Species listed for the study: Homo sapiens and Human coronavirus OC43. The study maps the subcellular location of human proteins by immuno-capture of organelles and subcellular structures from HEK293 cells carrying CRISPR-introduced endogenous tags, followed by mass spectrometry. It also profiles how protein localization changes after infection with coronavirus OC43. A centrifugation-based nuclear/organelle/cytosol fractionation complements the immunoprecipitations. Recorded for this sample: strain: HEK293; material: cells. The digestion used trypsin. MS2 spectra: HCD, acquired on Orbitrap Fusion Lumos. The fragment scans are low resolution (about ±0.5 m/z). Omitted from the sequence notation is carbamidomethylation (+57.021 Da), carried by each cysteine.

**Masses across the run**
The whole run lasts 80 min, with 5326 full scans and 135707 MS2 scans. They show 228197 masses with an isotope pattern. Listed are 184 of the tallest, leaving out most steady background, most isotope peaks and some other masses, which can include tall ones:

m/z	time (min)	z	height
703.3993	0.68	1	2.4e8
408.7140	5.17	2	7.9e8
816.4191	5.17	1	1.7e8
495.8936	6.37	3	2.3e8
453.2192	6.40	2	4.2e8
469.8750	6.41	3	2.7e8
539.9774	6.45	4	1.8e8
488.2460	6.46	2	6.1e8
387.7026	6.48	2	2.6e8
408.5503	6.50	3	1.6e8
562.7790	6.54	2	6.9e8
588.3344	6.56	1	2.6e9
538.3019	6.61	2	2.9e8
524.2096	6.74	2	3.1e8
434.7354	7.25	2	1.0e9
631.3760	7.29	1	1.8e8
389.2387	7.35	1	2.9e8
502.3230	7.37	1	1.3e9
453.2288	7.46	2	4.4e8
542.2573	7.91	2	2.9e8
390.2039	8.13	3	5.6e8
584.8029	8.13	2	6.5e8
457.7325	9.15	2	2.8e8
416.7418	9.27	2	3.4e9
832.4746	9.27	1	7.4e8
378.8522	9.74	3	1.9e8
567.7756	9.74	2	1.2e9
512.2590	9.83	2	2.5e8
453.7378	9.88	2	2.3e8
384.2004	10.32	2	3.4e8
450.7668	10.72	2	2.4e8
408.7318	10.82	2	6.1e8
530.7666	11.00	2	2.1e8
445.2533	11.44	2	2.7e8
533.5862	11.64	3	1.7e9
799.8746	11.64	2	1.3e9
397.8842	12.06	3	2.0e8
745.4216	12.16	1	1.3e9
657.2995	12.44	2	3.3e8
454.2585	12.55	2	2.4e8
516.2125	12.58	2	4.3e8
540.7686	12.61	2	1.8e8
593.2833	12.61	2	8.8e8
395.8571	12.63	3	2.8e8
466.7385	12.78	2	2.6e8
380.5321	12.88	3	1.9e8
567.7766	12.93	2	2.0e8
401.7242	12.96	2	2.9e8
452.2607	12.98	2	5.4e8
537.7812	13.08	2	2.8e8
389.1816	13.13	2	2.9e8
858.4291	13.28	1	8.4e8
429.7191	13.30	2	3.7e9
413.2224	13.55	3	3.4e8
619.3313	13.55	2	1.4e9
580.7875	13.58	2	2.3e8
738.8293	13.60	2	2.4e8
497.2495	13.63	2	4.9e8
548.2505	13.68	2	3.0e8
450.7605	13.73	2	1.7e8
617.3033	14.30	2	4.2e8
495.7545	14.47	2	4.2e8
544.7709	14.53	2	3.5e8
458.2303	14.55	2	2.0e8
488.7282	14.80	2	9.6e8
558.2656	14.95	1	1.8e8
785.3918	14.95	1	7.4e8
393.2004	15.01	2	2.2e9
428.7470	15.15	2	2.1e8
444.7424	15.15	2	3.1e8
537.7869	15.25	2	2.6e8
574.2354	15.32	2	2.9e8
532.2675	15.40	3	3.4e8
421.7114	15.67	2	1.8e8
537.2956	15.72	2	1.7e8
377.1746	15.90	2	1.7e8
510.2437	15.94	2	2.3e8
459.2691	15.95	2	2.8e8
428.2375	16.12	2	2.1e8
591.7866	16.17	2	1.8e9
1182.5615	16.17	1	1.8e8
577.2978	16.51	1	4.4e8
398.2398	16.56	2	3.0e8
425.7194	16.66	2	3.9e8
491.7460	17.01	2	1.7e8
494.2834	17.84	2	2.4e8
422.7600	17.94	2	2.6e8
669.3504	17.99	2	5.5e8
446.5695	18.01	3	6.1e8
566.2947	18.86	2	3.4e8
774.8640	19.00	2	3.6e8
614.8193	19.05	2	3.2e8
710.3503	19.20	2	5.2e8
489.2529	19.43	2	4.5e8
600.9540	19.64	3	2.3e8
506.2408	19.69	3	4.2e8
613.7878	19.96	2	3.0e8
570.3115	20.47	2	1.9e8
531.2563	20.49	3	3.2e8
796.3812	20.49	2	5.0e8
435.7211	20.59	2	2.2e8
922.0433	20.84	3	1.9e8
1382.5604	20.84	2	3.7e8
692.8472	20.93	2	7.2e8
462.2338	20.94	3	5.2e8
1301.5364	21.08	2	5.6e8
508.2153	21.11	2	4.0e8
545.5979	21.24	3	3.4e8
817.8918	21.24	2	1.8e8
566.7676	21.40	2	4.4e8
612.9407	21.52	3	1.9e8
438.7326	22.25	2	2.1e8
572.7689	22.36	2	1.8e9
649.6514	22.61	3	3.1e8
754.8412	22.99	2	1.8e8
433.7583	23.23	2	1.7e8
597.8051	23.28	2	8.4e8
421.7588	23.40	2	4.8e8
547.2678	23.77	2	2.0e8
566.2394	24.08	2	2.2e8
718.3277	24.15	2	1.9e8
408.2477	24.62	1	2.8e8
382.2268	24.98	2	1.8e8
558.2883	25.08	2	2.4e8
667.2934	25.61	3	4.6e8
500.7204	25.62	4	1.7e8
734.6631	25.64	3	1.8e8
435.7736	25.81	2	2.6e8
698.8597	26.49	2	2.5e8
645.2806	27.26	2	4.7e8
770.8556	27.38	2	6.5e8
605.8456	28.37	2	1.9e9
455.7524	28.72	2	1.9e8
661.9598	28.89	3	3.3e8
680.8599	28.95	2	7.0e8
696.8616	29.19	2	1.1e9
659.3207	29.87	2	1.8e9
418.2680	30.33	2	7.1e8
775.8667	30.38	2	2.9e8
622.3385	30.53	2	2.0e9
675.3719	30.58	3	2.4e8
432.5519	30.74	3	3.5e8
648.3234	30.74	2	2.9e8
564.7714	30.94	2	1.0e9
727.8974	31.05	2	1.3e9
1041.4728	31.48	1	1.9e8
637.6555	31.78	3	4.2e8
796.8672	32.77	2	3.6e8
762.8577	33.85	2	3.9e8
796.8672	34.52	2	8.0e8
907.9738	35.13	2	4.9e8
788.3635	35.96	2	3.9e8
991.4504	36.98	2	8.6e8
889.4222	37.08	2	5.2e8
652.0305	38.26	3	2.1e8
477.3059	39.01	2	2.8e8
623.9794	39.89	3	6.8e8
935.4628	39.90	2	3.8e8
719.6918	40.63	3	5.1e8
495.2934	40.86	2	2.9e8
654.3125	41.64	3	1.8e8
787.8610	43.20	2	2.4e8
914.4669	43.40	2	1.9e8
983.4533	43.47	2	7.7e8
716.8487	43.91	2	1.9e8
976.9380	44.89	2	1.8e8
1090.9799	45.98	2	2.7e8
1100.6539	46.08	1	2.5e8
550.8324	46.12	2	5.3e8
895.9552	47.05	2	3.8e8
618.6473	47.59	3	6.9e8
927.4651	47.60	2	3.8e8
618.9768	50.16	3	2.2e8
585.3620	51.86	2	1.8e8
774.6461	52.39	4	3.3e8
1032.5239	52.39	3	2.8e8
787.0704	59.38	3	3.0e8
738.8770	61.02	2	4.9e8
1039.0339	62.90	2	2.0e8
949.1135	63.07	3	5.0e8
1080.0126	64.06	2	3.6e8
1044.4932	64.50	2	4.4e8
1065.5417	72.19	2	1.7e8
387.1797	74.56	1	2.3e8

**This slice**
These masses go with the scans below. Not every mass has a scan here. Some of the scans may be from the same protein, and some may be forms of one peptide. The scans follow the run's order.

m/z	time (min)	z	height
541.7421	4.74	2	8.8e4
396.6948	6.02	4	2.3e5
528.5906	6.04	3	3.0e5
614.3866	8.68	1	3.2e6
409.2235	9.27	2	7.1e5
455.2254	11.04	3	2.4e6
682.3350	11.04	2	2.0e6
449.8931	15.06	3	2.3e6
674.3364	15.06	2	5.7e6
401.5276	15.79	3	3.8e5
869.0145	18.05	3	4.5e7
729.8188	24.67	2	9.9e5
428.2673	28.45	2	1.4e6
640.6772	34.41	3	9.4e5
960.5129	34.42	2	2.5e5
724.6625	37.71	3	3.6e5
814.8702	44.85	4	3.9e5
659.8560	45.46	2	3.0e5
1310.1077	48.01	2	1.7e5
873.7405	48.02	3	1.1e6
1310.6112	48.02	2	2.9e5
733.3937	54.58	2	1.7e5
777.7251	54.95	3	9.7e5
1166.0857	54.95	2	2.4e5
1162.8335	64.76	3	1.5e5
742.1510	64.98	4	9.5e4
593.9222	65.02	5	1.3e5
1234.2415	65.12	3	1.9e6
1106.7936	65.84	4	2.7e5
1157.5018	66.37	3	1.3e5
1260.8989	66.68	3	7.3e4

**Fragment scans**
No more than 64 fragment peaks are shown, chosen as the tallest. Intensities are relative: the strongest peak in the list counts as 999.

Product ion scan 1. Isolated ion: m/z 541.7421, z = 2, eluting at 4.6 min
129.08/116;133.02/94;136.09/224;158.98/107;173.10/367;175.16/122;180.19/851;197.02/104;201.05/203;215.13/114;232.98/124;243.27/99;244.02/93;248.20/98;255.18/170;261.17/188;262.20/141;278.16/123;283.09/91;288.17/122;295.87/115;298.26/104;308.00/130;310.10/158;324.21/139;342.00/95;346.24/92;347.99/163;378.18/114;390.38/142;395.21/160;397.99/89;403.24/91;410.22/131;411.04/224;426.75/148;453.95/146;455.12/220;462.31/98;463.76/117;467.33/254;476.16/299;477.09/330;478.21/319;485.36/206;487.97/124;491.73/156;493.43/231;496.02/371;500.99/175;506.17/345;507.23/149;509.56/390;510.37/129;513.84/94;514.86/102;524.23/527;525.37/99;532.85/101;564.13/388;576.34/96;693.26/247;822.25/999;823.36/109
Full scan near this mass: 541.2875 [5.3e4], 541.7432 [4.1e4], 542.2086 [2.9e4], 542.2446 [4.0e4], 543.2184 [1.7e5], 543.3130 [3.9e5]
Best match: LM(+15.99)EESSTNR
Estimated probability: 99%
Runners-up: none
Fragment matches: 175.16 is y(1) | 232.98 is a(2) | 261.17 is b(2) | 477.09 is y(4) | 485.36 is y(8)++ | 532.85 is prec-H2O++ | 564.13 is y(5) | 693.26 is y(6) or b(6) | 822.25 is y(7) | 823.36 is y(7) 13C

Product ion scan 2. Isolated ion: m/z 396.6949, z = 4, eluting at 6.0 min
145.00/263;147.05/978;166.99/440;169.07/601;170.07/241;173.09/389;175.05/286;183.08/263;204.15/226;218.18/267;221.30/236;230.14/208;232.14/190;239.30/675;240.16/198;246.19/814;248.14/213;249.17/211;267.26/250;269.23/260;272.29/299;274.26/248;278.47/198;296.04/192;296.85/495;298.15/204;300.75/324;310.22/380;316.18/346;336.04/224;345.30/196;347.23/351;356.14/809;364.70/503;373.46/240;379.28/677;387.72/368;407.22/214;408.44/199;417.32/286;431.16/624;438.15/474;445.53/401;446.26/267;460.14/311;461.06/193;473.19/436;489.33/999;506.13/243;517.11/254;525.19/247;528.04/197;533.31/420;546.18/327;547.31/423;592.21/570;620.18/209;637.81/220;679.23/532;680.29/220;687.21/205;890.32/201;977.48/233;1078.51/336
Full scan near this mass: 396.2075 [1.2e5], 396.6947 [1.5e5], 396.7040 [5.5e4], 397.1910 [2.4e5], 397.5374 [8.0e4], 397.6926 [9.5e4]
Best match: ATHPVTSGSERPCGK
Estimated probability: 99%
Runners-up: none
Fragment matches: 145.00 is a(2) | 147.05 is y(1) | 173.09 is b(2) | 204.15 is y(2) | 310.22 is b(3) | 407.22 is b(4) | 417.32 is y(7)++ | 445.53 is y(8)++ | 489.33 is y(9)++ | 506.13 is b(5) | 637.81 is y(12)++ | 890.32 is y(8) | 977.48 is y(9) | 1078.51 is y(10)

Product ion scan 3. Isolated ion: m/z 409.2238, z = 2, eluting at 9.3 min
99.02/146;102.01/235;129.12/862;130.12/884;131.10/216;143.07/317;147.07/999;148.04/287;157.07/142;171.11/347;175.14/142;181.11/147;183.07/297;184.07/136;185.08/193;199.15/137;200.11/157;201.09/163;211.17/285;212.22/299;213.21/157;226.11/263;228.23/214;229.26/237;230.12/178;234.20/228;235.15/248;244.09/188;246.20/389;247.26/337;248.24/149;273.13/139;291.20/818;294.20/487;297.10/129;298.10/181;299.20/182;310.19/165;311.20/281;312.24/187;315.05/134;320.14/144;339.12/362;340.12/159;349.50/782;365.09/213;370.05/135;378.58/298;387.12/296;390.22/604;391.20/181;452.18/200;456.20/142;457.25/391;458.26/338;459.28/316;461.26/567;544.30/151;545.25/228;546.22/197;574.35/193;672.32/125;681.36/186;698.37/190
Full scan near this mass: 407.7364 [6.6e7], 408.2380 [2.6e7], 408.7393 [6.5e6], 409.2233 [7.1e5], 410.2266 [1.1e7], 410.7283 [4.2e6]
Best match: ENLAVGSK
Estimated probability: 98%
Runners-up: none
Fragment matches: 102.01 is a(1) | 129.12 is y(1)-H2O | 147.07 is y(1) | 226.11 is b(2)-H2O | 234.20 is y(2) | 244.09 is b(2) | 273.13 is y(3)-H2O | 291.20 is y(3) | 339.12 is b(3)-H2O | 390.22 is y(4) | 391.20 is y(4) 13C | 461.26 is y(5) | 574.35 is y(6)

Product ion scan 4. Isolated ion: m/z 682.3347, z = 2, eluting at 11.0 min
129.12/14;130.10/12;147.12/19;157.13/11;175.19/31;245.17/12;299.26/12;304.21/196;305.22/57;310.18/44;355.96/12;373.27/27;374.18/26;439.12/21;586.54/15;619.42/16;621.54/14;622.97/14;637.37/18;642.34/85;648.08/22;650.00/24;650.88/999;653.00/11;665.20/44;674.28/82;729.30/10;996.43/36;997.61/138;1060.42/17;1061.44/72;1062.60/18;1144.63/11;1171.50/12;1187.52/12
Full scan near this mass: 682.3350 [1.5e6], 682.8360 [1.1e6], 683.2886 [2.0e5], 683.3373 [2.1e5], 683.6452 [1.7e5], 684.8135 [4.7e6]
Best match: RM(+15.99)IETAQVDER
Estimated probability: 90%
Runners-up: none
Fragment matches: 129.12 is a(1) | 175.19 is y(1) | 304.21 is y(2) or b(2) | 674.28 is prec-NH3++

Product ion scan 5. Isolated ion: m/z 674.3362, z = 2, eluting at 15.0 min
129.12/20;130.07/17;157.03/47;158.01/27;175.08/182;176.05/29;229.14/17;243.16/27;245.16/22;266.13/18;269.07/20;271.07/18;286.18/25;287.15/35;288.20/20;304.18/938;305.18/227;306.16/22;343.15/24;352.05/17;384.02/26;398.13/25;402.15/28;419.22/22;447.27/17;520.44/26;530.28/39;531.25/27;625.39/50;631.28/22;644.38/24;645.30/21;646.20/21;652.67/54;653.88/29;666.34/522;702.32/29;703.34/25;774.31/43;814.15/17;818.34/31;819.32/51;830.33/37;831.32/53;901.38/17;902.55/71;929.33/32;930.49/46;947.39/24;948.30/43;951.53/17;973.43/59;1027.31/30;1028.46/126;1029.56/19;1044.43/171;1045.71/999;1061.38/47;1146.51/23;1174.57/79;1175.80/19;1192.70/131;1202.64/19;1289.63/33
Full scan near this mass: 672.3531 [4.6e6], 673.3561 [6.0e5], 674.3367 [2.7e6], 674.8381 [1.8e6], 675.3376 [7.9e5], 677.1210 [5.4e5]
Best match: RMIETAQVDER
Estimated probability: 99%
Runners-up: none
Fragment matches: 129.12 is a(1) | 157.03 is y(1)-H2O | 175.08 is y(1) | 271.07 is b(2)-NH3 | 286.18 is y(2)-H2O | 287.15 is y(2)-NH3 | 304.18 is y(2) | 384.02 is b(3)-NH3 | 402.15 is y(3)-NH3 | 419.22 is y(3) | 530.28 is b(4) | 631.28 is b(5) | 646.20 is y(5) | 702.32 is b(6) | 818.34 is y(7) | 830.33 is b(7) | 947.39 is y(8) | 1044.43 is b(9) | 1174.57 is y(10)-NH3

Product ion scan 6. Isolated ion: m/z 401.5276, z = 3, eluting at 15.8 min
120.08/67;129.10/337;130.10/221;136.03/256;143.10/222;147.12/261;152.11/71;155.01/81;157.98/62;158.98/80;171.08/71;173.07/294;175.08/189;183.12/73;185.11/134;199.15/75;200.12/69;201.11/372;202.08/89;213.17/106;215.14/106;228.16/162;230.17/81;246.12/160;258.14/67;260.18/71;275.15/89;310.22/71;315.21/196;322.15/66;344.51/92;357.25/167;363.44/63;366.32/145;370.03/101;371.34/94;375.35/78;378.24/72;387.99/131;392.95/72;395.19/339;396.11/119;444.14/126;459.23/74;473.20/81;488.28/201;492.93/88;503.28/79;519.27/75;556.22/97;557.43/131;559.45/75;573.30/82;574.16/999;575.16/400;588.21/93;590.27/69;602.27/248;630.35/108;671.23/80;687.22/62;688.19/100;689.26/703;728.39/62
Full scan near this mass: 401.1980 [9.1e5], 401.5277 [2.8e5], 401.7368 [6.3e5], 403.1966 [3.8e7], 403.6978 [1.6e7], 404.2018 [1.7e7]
Best match: MAAAGGGGGGAAAAGR
Estimated probability: 70%
Runners-up: none
Fragment matches: 152.11 is y(3)++ | 175.08 is y(1) | 185.11 is b(2)-H2O | 215.14 is y(2)-NH3 | 246.12 is a(3) | 344.51 is y(9)++ or b(10)++ | 357.25 is y(4)-NH3 | 459.23 is b(6) | 573.30 is y(7) or b(8) | 630.35 is y(8) or b(9)

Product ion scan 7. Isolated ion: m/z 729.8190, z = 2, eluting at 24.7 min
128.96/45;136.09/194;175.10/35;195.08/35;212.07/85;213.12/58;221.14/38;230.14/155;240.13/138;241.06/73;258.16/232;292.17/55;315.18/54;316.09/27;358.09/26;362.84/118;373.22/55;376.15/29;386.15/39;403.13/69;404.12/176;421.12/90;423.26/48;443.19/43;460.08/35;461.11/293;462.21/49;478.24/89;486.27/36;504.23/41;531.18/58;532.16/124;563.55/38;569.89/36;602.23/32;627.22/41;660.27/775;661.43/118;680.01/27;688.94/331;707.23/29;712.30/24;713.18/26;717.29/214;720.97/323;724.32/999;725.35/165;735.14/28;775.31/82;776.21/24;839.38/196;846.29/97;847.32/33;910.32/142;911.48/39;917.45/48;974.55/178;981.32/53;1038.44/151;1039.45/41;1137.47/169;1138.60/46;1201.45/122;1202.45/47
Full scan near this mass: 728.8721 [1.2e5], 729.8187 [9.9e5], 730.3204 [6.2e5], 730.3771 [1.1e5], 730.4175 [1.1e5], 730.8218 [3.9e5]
Best match: QEYGAADPGFTM(+15.99)R
Estimated probability: 99%
Runners-up: none
Fragment matches: 136.09 is imm Y | 175.10 is y(1) | 230.14 is a(2) | 240.13 is b(2)-H2O | 258.16 is b(2) | 362.84 is y(6)++ | 403.13 is b(3)-H2O | 404.12 is b(3)-NH3 | 421.12 is b(3) | 423.26 is y(3) | 460.08 is b(4)-H2O | 461.11 is b(4)-NH3 | 462.21 is b(4)-NH3 13C | 478.24 is b(4) | 531.18 is b(5)-H2O | 532.16 is b(5)-NH3 | 602.23 is b(6)-H2O | 627.22 is y(5) | 717.29 is b(7)-H2O | 720.97 is prec-H2O++ | 724.32 is y(6) | 725.35 is y(6) 13C | 735.14 is b(7) | 839.38 is y(7) | 910.32 is y(8) | 911.48 is y(8) 13C | 1038.44 is y(10) | 1039.45 is y(10) 13C | 1137.47 is b(11) | 1138.60 is b(11) 13C | 1201.45 is y(11) | 1202.45 is y(11) 13C

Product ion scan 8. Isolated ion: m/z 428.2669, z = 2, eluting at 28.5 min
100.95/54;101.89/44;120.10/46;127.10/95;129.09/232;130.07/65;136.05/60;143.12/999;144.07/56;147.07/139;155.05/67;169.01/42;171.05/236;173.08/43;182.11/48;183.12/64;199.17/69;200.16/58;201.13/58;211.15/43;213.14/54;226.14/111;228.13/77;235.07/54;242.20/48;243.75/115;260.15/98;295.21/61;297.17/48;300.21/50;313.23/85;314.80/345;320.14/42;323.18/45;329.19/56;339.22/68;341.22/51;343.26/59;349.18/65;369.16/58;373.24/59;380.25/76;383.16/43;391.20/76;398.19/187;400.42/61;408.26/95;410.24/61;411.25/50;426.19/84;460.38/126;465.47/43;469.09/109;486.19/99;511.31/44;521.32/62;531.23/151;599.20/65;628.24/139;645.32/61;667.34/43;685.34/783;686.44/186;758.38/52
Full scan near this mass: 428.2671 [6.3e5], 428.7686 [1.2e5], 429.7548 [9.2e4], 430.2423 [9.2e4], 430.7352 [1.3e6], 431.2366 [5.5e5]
Best match: AVGPASILK
Estimated probability: 95%
Runners-up: none
Fragment matches: 129.09 is y(1)-H2O | 143.12 is a(2) | 147.07 is y(1) | 171.05 is b(2) | 228.13 is b(3) | 260.15 is y(2) | 297.17 is a(4) | 314.80 is y(6)++ | 373.24 is y(3) | 460.38 is y(4) | 531.23 is y(5) | 628.24 is y(6) | 667.34 is y(7)-H2O | 685.34 is y(7) | 686.44 is y(7) 13C

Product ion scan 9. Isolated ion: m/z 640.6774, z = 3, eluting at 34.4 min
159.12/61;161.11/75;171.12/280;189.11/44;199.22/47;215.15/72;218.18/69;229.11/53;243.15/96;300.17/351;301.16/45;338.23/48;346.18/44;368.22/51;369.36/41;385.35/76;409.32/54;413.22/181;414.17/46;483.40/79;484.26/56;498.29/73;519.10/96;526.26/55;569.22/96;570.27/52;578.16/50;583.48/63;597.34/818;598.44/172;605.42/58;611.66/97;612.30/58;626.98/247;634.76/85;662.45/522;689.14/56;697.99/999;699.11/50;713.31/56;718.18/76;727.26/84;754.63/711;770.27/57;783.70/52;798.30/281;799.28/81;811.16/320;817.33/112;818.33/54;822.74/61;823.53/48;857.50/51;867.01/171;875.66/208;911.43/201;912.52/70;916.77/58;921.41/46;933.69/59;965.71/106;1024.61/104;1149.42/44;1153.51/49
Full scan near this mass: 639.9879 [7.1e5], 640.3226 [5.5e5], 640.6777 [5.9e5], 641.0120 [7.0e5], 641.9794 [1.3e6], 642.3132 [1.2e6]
Best match: GLELLAASEAPRDPPGQAK
Estimated probability: 99%
Runners-up: none
Fragment matches: 171.12 is b(2) | 218.18 is y(2) | 300.17 is b(3) | 346.18 is y(3) | 413.22 is b(4) | 414.17 is b(4) 13C | 498.29 is a(5) | 519.10 is y(10)++ | 526.26 is b(5) | 583.48 is y(11)++ | 597.34 is y(6) or b(6) | 626.98 is y(12)++ | 634.76 is prec-H2O+++ | 662.45 is y(13)++ or b(13)++ | 697.99 is y(14)++ | 754.63 is y(15)++ | 811.16 is y(16)++ | 875.66 is y(17)++ | 965.71 is y(9) | 1024.61 is a(11)

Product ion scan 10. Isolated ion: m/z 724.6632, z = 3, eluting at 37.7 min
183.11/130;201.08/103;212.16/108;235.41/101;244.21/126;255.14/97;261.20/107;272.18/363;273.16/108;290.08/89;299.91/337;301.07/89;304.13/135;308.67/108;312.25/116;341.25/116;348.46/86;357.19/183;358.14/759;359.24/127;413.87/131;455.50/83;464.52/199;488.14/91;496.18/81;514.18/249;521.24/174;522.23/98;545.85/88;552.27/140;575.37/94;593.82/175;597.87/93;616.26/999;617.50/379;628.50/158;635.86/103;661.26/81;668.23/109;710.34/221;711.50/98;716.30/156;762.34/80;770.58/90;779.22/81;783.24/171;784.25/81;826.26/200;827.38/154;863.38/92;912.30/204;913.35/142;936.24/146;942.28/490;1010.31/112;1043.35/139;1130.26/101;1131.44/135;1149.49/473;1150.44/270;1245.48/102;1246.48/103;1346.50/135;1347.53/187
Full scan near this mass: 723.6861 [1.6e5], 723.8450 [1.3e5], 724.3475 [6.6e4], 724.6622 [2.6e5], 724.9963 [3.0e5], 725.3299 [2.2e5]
Best match: RM(+15.99)PSQPLTDSMEDFYPNK
Estimated probability: 99%
Runners-up: none
Fragment matches: 201.08 is b(3)++ | 261.20 is y(2) or y(4)++ | 304.13 is b(2) | 308.67 is b(5)++ | 357.19 is b(6)++ | 358.14 is y(3) | 359.24 is y(3) 13C | 413.87 is b(7)++ | 488.14 is b(4) | 521.24 is y(4) | 616.26 is b(5) | 668.23 is y(5) | 779.22 is y(13)++ | 783.24 is y(6) | 784.25 is y(6) 13C | 826.26 is b(7) or b(14)++ | 912.30 is y(7) | 913.35 is y(7) 13C | 1043.35 is y(8) | 1130.26 is y(9) | 1245.48 is y(10) | 1346.50 is y(11)

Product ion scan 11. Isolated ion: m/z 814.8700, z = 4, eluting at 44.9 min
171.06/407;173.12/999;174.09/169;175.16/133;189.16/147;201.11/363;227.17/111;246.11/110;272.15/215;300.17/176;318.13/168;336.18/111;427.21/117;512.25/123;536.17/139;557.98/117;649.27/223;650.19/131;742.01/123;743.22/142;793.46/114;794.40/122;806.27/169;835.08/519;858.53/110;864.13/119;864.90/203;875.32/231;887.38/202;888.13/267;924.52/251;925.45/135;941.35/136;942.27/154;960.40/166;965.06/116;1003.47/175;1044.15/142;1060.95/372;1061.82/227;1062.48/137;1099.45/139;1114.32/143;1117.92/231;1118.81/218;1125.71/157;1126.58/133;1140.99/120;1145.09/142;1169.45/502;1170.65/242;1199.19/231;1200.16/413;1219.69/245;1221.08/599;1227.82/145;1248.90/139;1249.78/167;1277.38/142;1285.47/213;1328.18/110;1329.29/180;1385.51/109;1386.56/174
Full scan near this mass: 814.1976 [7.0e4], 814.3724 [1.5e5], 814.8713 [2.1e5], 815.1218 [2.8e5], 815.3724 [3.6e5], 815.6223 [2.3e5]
Best match: not identified

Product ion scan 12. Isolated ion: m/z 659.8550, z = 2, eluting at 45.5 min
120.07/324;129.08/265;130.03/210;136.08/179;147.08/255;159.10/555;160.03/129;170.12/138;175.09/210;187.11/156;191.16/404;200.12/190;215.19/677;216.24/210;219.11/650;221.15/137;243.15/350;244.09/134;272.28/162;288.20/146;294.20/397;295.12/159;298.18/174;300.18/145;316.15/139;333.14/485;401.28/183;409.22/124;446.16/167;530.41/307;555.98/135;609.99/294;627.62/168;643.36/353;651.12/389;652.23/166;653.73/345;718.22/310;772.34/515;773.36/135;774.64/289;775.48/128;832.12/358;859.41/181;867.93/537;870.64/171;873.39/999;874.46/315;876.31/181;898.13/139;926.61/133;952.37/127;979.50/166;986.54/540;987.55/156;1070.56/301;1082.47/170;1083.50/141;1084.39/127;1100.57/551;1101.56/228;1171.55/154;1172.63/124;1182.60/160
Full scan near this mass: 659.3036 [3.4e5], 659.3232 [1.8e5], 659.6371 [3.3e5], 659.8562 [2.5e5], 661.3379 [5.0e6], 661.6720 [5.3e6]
Best match: M(+15.99)ANLTELELIR
Estimated probability: 99%
Runners-up: none
Fragment matches: 120.07 is a(1) | 175.09 is y(1) | 191.16 is a(2) | 219.11 is b(2) | 288.20 is y(2) | 316.15 is b(3)-NH3 | 333.14 is b(3) | 401.28 is y(3) | 446.16 is b(4) | 530.41 is y(4) | 643.36 is y(5) | 651.12 is prec-H2O++ | 772.34 is y(6) | 773.36 is y(6) 13C | 873.39 is y(7) | 874.46 is y(7) 13C | 986.54 is y(8) | 987.55 is y(8) 13C | 1100.57 is y(9) | 1101.56 is y(9) 13C | 1171.55 is y(10) | 1172.63 is y(10) 13C

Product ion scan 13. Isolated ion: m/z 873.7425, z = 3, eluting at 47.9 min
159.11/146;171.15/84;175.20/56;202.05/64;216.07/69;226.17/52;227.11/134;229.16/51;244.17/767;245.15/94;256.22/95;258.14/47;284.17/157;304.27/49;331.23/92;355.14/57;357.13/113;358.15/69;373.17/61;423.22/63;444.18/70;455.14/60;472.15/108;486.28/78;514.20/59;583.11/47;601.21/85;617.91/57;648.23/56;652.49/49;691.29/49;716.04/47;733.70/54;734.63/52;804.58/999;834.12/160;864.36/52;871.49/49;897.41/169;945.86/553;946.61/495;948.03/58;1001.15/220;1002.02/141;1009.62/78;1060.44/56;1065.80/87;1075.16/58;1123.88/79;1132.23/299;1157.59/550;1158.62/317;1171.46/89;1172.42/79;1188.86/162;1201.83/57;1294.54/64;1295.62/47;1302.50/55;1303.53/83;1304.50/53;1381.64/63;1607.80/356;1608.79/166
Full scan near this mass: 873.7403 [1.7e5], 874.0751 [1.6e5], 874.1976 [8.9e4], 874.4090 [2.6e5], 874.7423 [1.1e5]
Best match: DQIDEQPWPESHPIIWQSEER
Estimated probability: 99%
Runners-up: none
Fragment matches: 159.11 is imm W | 175.20 is y(1) | 216.07 is a(2) | 227.11 is b(2)-NH3 | 244.17 is b(2) | 304.27 is y(2) | 357.13 is b(3) | 444.18 is a(4) | 455.14 is b(4)-NH3 | 472.15 is b(4) | 583.11 is b(5)-H2O | 601.21 is b(5) | 648.23 is y(5) | 691.29 is y(11)++ | 804.58 is y(13)++ | 897.41 is y(14)++ | 945.86 is y(15)++ | 1001.15 is y(16)-H2O++ | 1060.44 is y(8) | 1065.80 is y(17)-H2O++ or y(17)-NH3++ | 1132.23 is y(18)++ | 1157.59 is y(9) | 1188.86 is y(19)++ | 1294.54 is y(10) | 1295.62 is y(10) 13C | 1381.64 is y(11) | 1607.80 is y(13) | 1608.79 is y(13) 13C

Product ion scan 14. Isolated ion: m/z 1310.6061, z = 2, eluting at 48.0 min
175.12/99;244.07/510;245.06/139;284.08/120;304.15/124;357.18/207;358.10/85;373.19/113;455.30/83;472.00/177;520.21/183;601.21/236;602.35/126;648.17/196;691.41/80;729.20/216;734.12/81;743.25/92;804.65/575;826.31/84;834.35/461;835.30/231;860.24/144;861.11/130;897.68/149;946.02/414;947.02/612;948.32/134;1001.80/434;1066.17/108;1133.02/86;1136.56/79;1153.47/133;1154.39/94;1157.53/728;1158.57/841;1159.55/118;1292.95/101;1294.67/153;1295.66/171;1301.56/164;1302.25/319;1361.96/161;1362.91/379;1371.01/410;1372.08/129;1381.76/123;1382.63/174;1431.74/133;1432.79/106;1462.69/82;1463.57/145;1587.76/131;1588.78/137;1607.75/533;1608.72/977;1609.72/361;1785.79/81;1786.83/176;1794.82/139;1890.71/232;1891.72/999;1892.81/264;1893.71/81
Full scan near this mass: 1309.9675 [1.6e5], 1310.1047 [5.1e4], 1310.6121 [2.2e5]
Best match: DQIDEQPWPESHPIIWQSEER as its M+1 isotope
Estimated probability: 98%
Runners-up: none
Fragment matches: 175.12 is y(1) | 244.07 is b(2) | 304.15 is y(2) | 357.18 is b(3) | 520.21 is y(4) | 601.21 is b(5) | 648.17 is y(5) | 691.41 is y(11)++ | 729.20 is b(6) | 804.65 is y(13)++ | 826.31 is b(7) | 834.35 is y(6) | 835.30 is y(6) 13C | 897.68 is y(14)++ | 946.02 is y(15)++ | 1157.53 is y(9) | 1158.57 is b(19)++ | 1294.67 is y(10) | 1381.76 is y(11) | 1462.69 is b(12) | 1607.75 is y(13) | 1785.79 is b(15) | 1890.71 is y(15)

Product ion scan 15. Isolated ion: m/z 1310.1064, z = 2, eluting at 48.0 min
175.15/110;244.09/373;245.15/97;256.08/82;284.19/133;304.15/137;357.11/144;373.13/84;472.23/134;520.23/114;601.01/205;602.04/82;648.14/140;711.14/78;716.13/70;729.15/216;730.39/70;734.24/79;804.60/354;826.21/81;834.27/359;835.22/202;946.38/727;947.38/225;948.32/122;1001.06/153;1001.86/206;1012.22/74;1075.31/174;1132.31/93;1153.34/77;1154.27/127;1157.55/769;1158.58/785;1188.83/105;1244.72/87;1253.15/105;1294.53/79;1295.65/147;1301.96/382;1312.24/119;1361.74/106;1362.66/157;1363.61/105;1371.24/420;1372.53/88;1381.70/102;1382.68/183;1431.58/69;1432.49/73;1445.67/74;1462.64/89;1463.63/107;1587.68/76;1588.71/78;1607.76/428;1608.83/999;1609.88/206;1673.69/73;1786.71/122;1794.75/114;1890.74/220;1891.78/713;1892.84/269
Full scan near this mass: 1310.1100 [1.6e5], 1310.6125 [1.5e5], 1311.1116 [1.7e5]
Same neutral mass as scan 13, in a different charge state and at about the same time. Shared peaks include scan 13's y(5), y(9), y(10), y(11), y(13), y(13)++, y(18)++ and y(19)++.
Best match: DQIDEQPWPESHPIIWQSEER
Estimated probability: 99%
Runners-up: none
Fragment matches: 175.15 is y(1) | 244.09 is b(2) | 304.15 is y(2) | 357.11 is b(3) | 472.23 is b(4) | 520.23 is y(4) | 601.01 is b(5) | 602.04 is b(5) 13C | 648.14 is y(5) | 711.14 is b(6)-H2O | 729.15 is b(6) | 804.60 is y(13)++ | 826.21 is b(7) | 834.27 is y(6) | 835.22 is y(6) 13C | 946.38 is y(15)++ | 1001.06 is y(16)-H2O++ | 1012.22 is b(8) | 1132.31 is y(18)++ | 1157.55 is y(9) | 1158.58 is b(19)++ | 1188.83 is y(19)++ | 1294.53 is y(10) | 1301.96 is prec-NH3++ | 1381.70 is y(11) | 1445.67 is b(12)-NH3 | 1462.64 is b(12) | 1607.76 is y(13) | 1890.74 is y(15)

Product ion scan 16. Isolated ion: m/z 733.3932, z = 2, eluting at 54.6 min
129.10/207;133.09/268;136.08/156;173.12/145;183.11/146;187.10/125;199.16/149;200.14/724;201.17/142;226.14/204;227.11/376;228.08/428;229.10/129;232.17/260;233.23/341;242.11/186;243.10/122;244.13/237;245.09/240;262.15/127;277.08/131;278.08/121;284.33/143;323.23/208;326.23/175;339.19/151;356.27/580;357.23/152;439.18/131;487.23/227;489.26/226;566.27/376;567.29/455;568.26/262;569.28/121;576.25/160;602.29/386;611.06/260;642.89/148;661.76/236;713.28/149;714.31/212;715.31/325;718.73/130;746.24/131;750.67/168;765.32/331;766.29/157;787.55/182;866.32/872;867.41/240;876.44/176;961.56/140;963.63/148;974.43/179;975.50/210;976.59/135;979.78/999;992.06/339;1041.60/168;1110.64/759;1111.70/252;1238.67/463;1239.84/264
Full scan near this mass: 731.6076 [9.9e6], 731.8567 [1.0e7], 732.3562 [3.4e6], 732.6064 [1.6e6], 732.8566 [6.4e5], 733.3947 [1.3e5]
Best match: NLQMLTYLNISR
Estimated probability: 50%
Runners-up: NLQMLTYLNLSR (50%)
Fragment matches for the first candidate: 136.08 is imm Y | 200.14 is a(2) | 228.08 is b(2) | 244.13 is y(2)-H2O | 245.09 is y(2)-NH3 | 262.15 is y(2) | 339.19 is b(3)-NH3 | 356.27 is b(3) | 357.23 is b(3) 13C | 487.23 is b(4) | 489.26 is y(4) | 602.29 is y(5) | 765.32 is y(6) | 766.29 is y(6) 13C | 866.32 is y(7) | 867.41 is y(7) 13C | 961.56 is y(8)-H2O | 979.78 is y(8) | 1110.64 is y(9) | 1111.70 is y(9) 13C | 1238.67 is y(10) | 1239.84 is y(10) 13C

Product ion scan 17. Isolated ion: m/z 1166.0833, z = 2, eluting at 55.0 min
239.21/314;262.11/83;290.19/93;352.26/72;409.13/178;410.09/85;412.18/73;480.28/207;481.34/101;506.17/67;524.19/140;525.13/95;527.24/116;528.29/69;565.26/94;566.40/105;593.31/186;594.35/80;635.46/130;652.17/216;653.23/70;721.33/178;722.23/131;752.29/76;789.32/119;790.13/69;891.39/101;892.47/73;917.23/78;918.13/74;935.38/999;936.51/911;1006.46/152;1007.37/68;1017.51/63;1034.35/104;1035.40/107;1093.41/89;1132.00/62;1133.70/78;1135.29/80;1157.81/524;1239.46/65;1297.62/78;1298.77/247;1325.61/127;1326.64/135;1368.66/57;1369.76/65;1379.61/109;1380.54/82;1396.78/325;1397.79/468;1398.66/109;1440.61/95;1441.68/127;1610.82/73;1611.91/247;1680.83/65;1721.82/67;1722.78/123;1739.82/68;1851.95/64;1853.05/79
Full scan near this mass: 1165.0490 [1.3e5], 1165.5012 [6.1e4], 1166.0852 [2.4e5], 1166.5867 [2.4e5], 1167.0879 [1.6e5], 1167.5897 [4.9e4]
Best match: HTLQLQGLDSGFVPSVQDFDK
Estimated probability: 99%
Runners-up: none
Fragment matches: 239.21 is b(2) | 262.11 is y(2) | 352.26 is b(3) | 409.13 is y(3) | 480.28 is b(4) | 506.17 is y(4)-H2O | 524.19 is y(4) | 565.26 is a(5) | 593.31 is b(5) | 594.35 is b(5) 13C | 652.17 is y(5) | 653.23 is y(5) 13C | 721.33 is b(6) | 891.39 is b(8) | 892.47 is b(8) 13C | 935.38 is y(8) | 1006.46 is b(9) | 1007.37 is b(9) 13C | 1017.51 is y(9)-NH3 | 1034.35 is y(9) | 1035.40 is b(19)++ | 1297.62 is b(12) | 1325.61 is y(12) | 1368.66 is a(13) | 1379.61 is b(13)-NH3 | 1380.54 is b(13)-NH3 13C | 1396.78 is b(13) | 1440.61 is y(13) | 1610.82 is y(15) | 1721.82 is y(16)-NH3 | 1851.95 is y(17) | 1853.05 is y(17) 13C

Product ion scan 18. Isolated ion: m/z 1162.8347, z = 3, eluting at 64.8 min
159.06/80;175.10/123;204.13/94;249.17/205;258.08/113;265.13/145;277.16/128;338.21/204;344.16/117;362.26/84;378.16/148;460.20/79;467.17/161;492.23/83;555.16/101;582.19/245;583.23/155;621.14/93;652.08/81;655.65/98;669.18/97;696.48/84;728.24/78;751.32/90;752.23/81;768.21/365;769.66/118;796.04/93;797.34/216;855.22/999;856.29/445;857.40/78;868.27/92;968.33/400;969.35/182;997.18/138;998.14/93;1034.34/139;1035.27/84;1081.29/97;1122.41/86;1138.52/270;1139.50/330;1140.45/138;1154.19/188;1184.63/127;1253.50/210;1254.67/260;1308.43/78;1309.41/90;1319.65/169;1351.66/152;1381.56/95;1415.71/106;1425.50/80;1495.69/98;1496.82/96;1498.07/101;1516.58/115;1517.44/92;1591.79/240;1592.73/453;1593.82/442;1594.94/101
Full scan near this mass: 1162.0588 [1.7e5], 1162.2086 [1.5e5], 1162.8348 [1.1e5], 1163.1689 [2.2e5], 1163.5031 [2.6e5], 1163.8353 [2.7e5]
Best match: YIYDNVENQWQEFDM(+15.99)NQDGLISWDEYR
Estimated probability: 99%
Runners-up: none
Fragment matches: 159.06 is imm W | 175.10 is y(1) | 249.17 is a(2) | 277.16 is b(2) | 338.21 is y(2) | 467.17 is y(3) | 555.16 is b(4) | 582.19 is y(4) | 669.18 is b(5) | 751.32 is b(6)-NH3 or y(5)-NH3 | 768.21 is y(5) or b(6) | 855.22 is y(6) | 856.29 is y(6) 13C | 968.33 is y(7) | 969.35 is y(7) 13C | 1081.29 is y(8) or y(17)++ | 1122.41 is b(9)-NH3 | 1138.52 is y(9) | 1139.50 is b(9) | 1140.45 is b(9) 13C | 1253.50 is y(10) | 1308.43 is b(10)-NH3 | 1381.56 is y(11) | 1425.50 is a(11) | 1495.69 is y(12) | 1496.82 is y(12) 13C

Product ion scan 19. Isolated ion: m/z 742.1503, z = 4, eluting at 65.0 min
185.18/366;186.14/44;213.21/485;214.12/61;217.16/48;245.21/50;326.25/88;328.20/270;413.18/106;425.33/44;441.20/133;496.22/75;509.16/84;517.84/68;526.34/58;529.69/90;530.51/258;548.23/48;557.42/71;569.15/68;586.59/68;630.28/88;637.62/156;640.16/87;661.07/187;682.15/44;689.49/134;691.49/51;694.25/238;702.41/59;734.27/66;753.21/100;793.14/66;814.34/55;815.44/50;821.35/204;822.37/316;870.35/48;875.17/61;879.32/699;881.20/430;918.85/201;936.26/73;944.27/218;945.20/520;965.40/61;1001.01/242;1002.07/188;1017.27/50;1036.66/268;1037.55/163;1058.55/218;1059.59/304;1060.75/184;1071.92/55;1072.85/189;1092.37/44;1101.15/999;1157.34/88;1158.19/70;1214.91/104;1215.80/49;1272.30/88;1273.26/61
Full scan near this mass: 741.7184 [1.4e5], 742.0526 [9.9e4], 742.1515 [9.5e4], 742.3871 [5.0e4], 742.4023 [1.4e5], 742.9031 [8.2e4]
Best match: VILPDDIGAALMDGVVLCHLANHIRPR
Estimated probability: 99%
Runners-up: none
Fragment matches: 185.18 is a(2) | 213.21 is b(2) | 326.25 is b(3) | 557.42 is y(9)++ | 586.59 is y(15)+++ | 630.28 is y(16)+++ | 637.62 is y(10)++ | 694.25 is y(11)++ | 793.14 is y(13)++ | 821.35 is y(14)++ | 879.32 is y(15)++ | 881.20 is y(24)+++ | 944.27 is y(16)++ | 965.40 is b(10) | 1001.01 is y(17)++ | 1036.66 is y(18)++ | 1157.34 is y(21)++ | 1214.91 is y(22)++ | 1272.30 is y(23)++

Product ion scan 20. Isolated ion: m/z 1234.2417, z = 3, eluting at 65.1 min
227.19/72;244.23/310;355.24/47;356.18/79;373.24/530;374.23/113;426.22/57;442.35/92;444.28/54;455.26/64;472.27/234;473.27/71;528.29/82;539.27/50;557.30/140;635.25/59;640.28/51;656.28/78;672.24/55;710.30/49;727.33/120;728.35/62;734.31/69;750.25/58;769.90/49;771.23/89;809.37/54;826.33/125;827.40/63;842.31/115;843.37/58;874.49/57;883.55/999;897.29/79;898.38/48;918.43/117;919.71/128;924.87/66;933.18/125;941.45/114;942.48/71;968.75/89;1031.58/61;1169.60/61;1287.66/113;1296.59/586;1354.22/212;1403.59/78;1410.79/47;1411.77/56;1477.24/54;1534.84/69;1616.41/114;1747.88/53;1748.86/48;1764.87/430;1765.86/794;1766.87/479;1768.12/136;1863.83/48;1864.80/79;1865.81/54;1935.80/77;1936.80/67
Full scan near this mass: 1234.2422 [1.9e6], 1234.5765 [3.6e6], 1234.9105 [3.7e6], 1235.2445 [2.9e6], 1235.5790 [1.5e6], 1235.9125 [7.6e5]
Best match: DQEVYDFVDPNTEDVAVPEQGNAHIGSFVSFFK
Estimated probability: 90%
Runners-up: none
Fragment matches: 227.19 is b(2)-NH3 | 244.23 is b(2) | 355.24 is b(3)-H2O | 356.18 is b(3)-NH3 | 373.24 is b(3) | 374.23 is b(3) 13C | 444.28 is a(4) | 455.26 is b(4)-NH3 | 472.27 is b(4) | 473.27 is b(4) 13C | 528.29 is y(4) | 635.25 is b(5) | 750.25 is b(6) | 769.90 is y(14)++ | 897.29 is b(7) | 898.38 is b(7) 13C | 918.43 is y(8) | 919.71 is b(16)++ | 1031.58 is y(9) | 1410.79 is y(13) | 1411.77 is b(26)-H2O++ | 1534.84 is b(13)-H2O | 1747.88 is y(16)-NH3 | 1764.87 is y(16) | 1863.83 is y(17)

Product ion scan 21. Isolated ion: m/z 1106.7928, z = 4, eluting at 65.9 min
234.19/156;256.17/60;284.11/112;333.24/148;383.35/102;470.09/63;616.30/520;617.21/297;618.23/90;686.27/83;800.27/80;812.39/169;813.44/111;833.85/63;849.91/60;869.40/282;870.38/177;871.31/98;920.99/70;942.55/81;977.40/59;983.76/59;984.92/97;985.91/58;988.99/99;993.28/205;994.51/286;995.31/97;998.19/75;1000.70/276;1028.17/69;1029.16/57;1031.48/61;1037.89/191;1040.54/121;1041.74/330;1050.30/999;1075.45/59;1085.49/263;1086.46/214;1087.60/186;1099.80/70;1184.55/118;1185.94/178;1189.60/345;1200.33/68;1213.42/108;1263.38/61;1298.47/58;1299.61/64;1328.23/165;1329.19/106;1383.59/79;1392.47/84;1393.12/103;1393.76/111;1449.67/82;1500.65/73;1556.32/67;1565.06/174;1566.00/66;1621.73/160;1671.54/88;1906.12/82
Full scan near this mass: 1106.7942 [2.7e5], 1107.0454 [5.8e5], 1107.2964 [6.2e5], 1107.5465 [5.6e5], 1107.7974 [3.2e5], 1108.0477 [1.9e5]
Best match: KPYNPILGEIFQCHWTLPNDTEENTELVSEGPVPWVSK
Estimated probability: 90%
Runners-up: none
Fragment matches: 234.19 is y(2) | 333.24 is y(3) | 616.30 is y(5) | 812.39 is y(7) | 813.44 is y(7) 13C | 849.91 is b(14)++ | 869.40 is y(8) | 870.38 is y(8) 13C | 942.55 is b(15)++ | 993.28 is b(16)++ | 994.51 is b(9)-H2O | 995.31 is b(9)-H2O 13C | 1085.49 is y(10) | 1086.46 is y(10) 13C | 1184.55 is y(11) | 1185.94 is b(30)+++ | 1200.33 is y(31)+++ | 1263.38 is b(21)++ | 1392.47 is b(23)++ | 1449.67 is b(24)++

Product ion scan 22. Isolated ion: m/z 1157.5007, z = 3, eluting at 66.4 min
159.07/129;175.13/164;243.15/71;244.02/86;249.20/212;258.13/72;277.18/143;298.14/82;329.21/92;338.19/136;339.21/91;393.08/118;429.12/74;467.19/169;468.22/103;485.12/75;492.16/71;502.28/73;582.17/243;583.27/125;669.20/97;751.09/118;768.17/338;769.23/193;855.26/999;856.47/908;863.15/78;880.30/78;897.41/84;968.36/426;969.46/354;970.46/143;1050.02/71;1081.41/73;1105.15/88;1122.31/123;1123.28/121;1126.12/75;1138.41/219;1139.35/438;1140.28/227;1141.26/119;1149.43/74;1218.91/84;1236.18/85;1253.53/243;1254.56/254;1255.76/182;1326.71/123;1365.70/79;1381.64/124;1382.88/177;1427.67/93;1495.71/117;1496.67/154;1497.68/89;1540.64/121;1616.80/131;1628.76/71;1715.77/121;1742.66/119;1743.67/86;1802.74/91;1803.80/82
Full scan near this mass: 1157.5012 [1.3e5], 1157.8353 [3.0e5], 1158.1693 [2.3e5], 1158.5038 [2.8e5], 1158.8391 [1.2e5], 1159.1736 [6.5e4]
Relative to scan 18, the neutral mass is about 16.00 Da lighter. Shared peaks include scan 18's y(3), y(4), y(6), y(7), y(9), y(10), y(11) and y(12).
Best match: YIYDNVENQWQEFDMNQDGLISWDEYR
Estimated probability: 99%
Runners-up: none
Fragment matches: 159.07 is imm W | 175.13 is y(1) | 249.20 is a(2) | 277.18 is b(2) | 338.19 is y(2) | 467.19 is y(3) | 485.12 is y(7)++ | 582.17 is y(4) | 583.27 is y(4) 13C | 669.20 is b(5) | 751.09 is y(5)-NH3 or b(6)-NH3 | 768.17 is y(5) | 769.23 is y(5) 13C | 855.26 is y(6) | 880.30 is b(7)-NH3 | 897.41 is b(7) | 968.36 is y(7) | 1081.41 is y(8) | 1122.31 is b(9)-NH3 | 1138.41 is y(9) | 1139.35 is b(9) | 1140.28 is b(9) 13C | 1253.53 is y(10) | 1381.64 is y(11) | 1495.71 is y(12)

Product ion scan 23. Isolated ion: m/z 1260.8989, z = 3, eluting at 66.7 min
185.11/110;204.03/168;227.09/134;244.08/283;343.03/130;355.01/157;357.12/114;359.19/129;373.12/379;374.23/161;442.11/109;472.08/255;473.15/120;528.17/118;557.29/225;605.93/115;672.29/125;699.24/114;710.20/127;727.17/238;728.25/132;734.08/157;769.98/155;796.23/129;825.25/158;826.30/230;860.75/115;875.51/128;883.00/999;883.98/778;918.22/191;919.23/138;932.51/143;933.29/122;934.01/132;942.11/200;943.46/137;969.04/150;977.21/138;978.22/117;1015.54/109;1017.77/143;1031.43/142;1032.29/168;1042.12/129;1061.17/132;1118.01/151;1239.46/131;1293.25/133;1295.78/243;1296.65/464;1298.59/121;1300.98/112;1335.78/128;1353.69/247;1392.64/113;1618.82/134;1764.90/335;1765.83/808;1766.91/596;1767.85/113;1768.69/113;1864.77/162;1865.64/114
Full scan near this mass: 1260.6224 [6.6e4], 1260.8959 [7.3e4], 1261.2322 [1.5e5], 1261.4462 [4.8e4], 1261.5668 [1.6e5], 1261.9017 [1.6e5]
Relative to scan 20, this peptide measures about 79.97 Da heavier. Recurring here: scan 20's b(2), b(3), b(4), y(4), y(9), y(14)++ and y(16). Moved by the same mass: scan 20's b(7) to 977.21.
Best match: DQEVY(+79.97)DFVDPNTEDVAVPEQGNAHIGSFVSFFK
Estimated probability: 65%
Runners-up: DQEVYDFVDPNT(+79.97)EDVAVPEQGNAHIGSFVSFFK (10%)
Fragment matches for the first candidate: 227.09 is b(2)-NH3 | 244.08 is b(2) | 373.12 is b(3) | 472.08 is b(4) | 528.17 is y(4) | 769.98 is y(14)++ | 883.00 is y(16)++ | 932.51 is y(17)++ | 977.21 is b(7) | 1017.77 is y(19)++ | 1031.43 is y(9) | 1295.78 is y(24)++ | 1353.69 is y(12) | 1392.64 is y(13)-H2O | 1764.90 is y(16)

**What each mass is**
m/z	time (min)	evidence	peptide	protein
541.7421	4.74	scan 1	LM(+15.99)EESSTNR	PKD2
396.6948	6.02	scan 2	ATHPVTSGSERPCGK	MRNIP
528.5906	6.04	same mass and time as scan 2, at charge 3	ATHPVTSGSERPCGK	MRNIP
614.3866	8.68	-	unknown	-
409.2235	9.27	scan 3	ENLAVGSK	DSC3, a contaminant
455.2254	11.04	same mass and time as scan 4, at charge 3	RM(+15.99)IETAQVDER	RAB21
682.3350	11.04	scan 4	RM(+15.99)IETAQVDER	RAB21
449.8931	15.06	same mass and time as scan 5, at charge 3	RMIETAQVDER	RAB21
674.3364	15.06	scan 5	RMIETAQVDER	RAB21
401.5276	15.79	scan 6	MAAAGGGGGGAAAAGR (uncertain)	RAB21, if the peptide is right
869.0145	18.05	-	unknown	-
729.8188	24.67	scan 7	QEYGAADPGFTM(+15.99)R	LRCH2
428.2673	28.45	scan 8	AVGPASILK	ZRANB2
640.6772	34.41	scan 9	GLELLAASEAPRDPPGQAK	RPS19BP1
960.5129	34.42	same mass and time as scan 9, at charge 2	GLELLAASEAPRDPPGQAK	RPS19BP1
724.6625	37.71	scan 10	RM(+15.99)PSQPLTDSMEDFYPNK	LRCH2
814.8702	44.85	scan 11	unknown	-
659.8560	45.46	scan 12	M(+15.99)ANLTELELIR	LRRC8A
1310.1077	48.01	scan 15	DQIDEQPWPESHPIIWQSEER	LRCH2
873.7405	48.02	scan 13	DQIDEQPWPESHPIIWQSEER	LRCH2
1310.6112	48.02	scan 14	DQIDEQPWPESHPIIWQSEER as its M+1 isotope	LRCH2
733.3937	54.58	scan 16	NLQMLTYLNISR (I or L uncertain)	LRCH2 (or a close relative)
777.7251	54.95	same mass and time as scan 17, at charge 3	HTLQLQGLDSGFVPSVQDFDK	OSBPL9
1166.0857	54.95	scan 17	HTLQLQGLDSGFVPSVQDFDK	OSBPL9
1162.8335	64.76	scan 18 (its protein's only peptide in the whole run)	YIYDNVENQWQEFDM(+15.99)NQDGLISWDEYR	CALU (or a close relative) (rests on one peptide)
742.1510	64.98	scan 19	VILPDDIGAALMDGVVLCHLANHIRPR	LRCH2
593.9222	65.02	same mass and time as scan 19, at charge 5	VILPDDIGAALMDGVVLCHLANHIRPR	LRCH2
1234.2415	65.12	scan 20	DQEVYDFVDPNTEDVAVPEQGNAHIGSFVSFFK	LRCH2
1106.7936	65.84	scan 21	KPYNPILGEIFQCHWTLPNDTEENTELVSEGPVPWVSK	OSBPL9
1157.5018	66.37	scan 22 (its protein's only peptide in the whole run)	YIYDNVENQWQEFDMNQDGLISWDEYR	CALU (or a close relative) (rests on one peptide)
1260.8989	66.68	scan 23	DQEVY(+79.97)DFVDPNTEDVAVPEQGNAHIGSFVSFFK (uncertain)	LRCH2, if the peptide is right

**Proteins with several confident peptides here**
- Scans 7, 10, 13, 14, 15, 16, 19 and 20: 6 peptides of Leucine-rich repeat and calponin homology domain-containing protein 2 (LRCH2, Q5VUJ6). These scans cover residues 155-166, 324-341, 400-432, 533-553, 624-636 and 662-688 of its 765 residues. 1 of the peptides could also come from a close relative. Scan 23 may belong here too.
- Scans 17 and 21: 2 peptides of Oxysterol-binding protein-related protein 9 (OSBPL9, Q96SU4). These scans cover residues 101-121 and 452-489 of its 736 residues.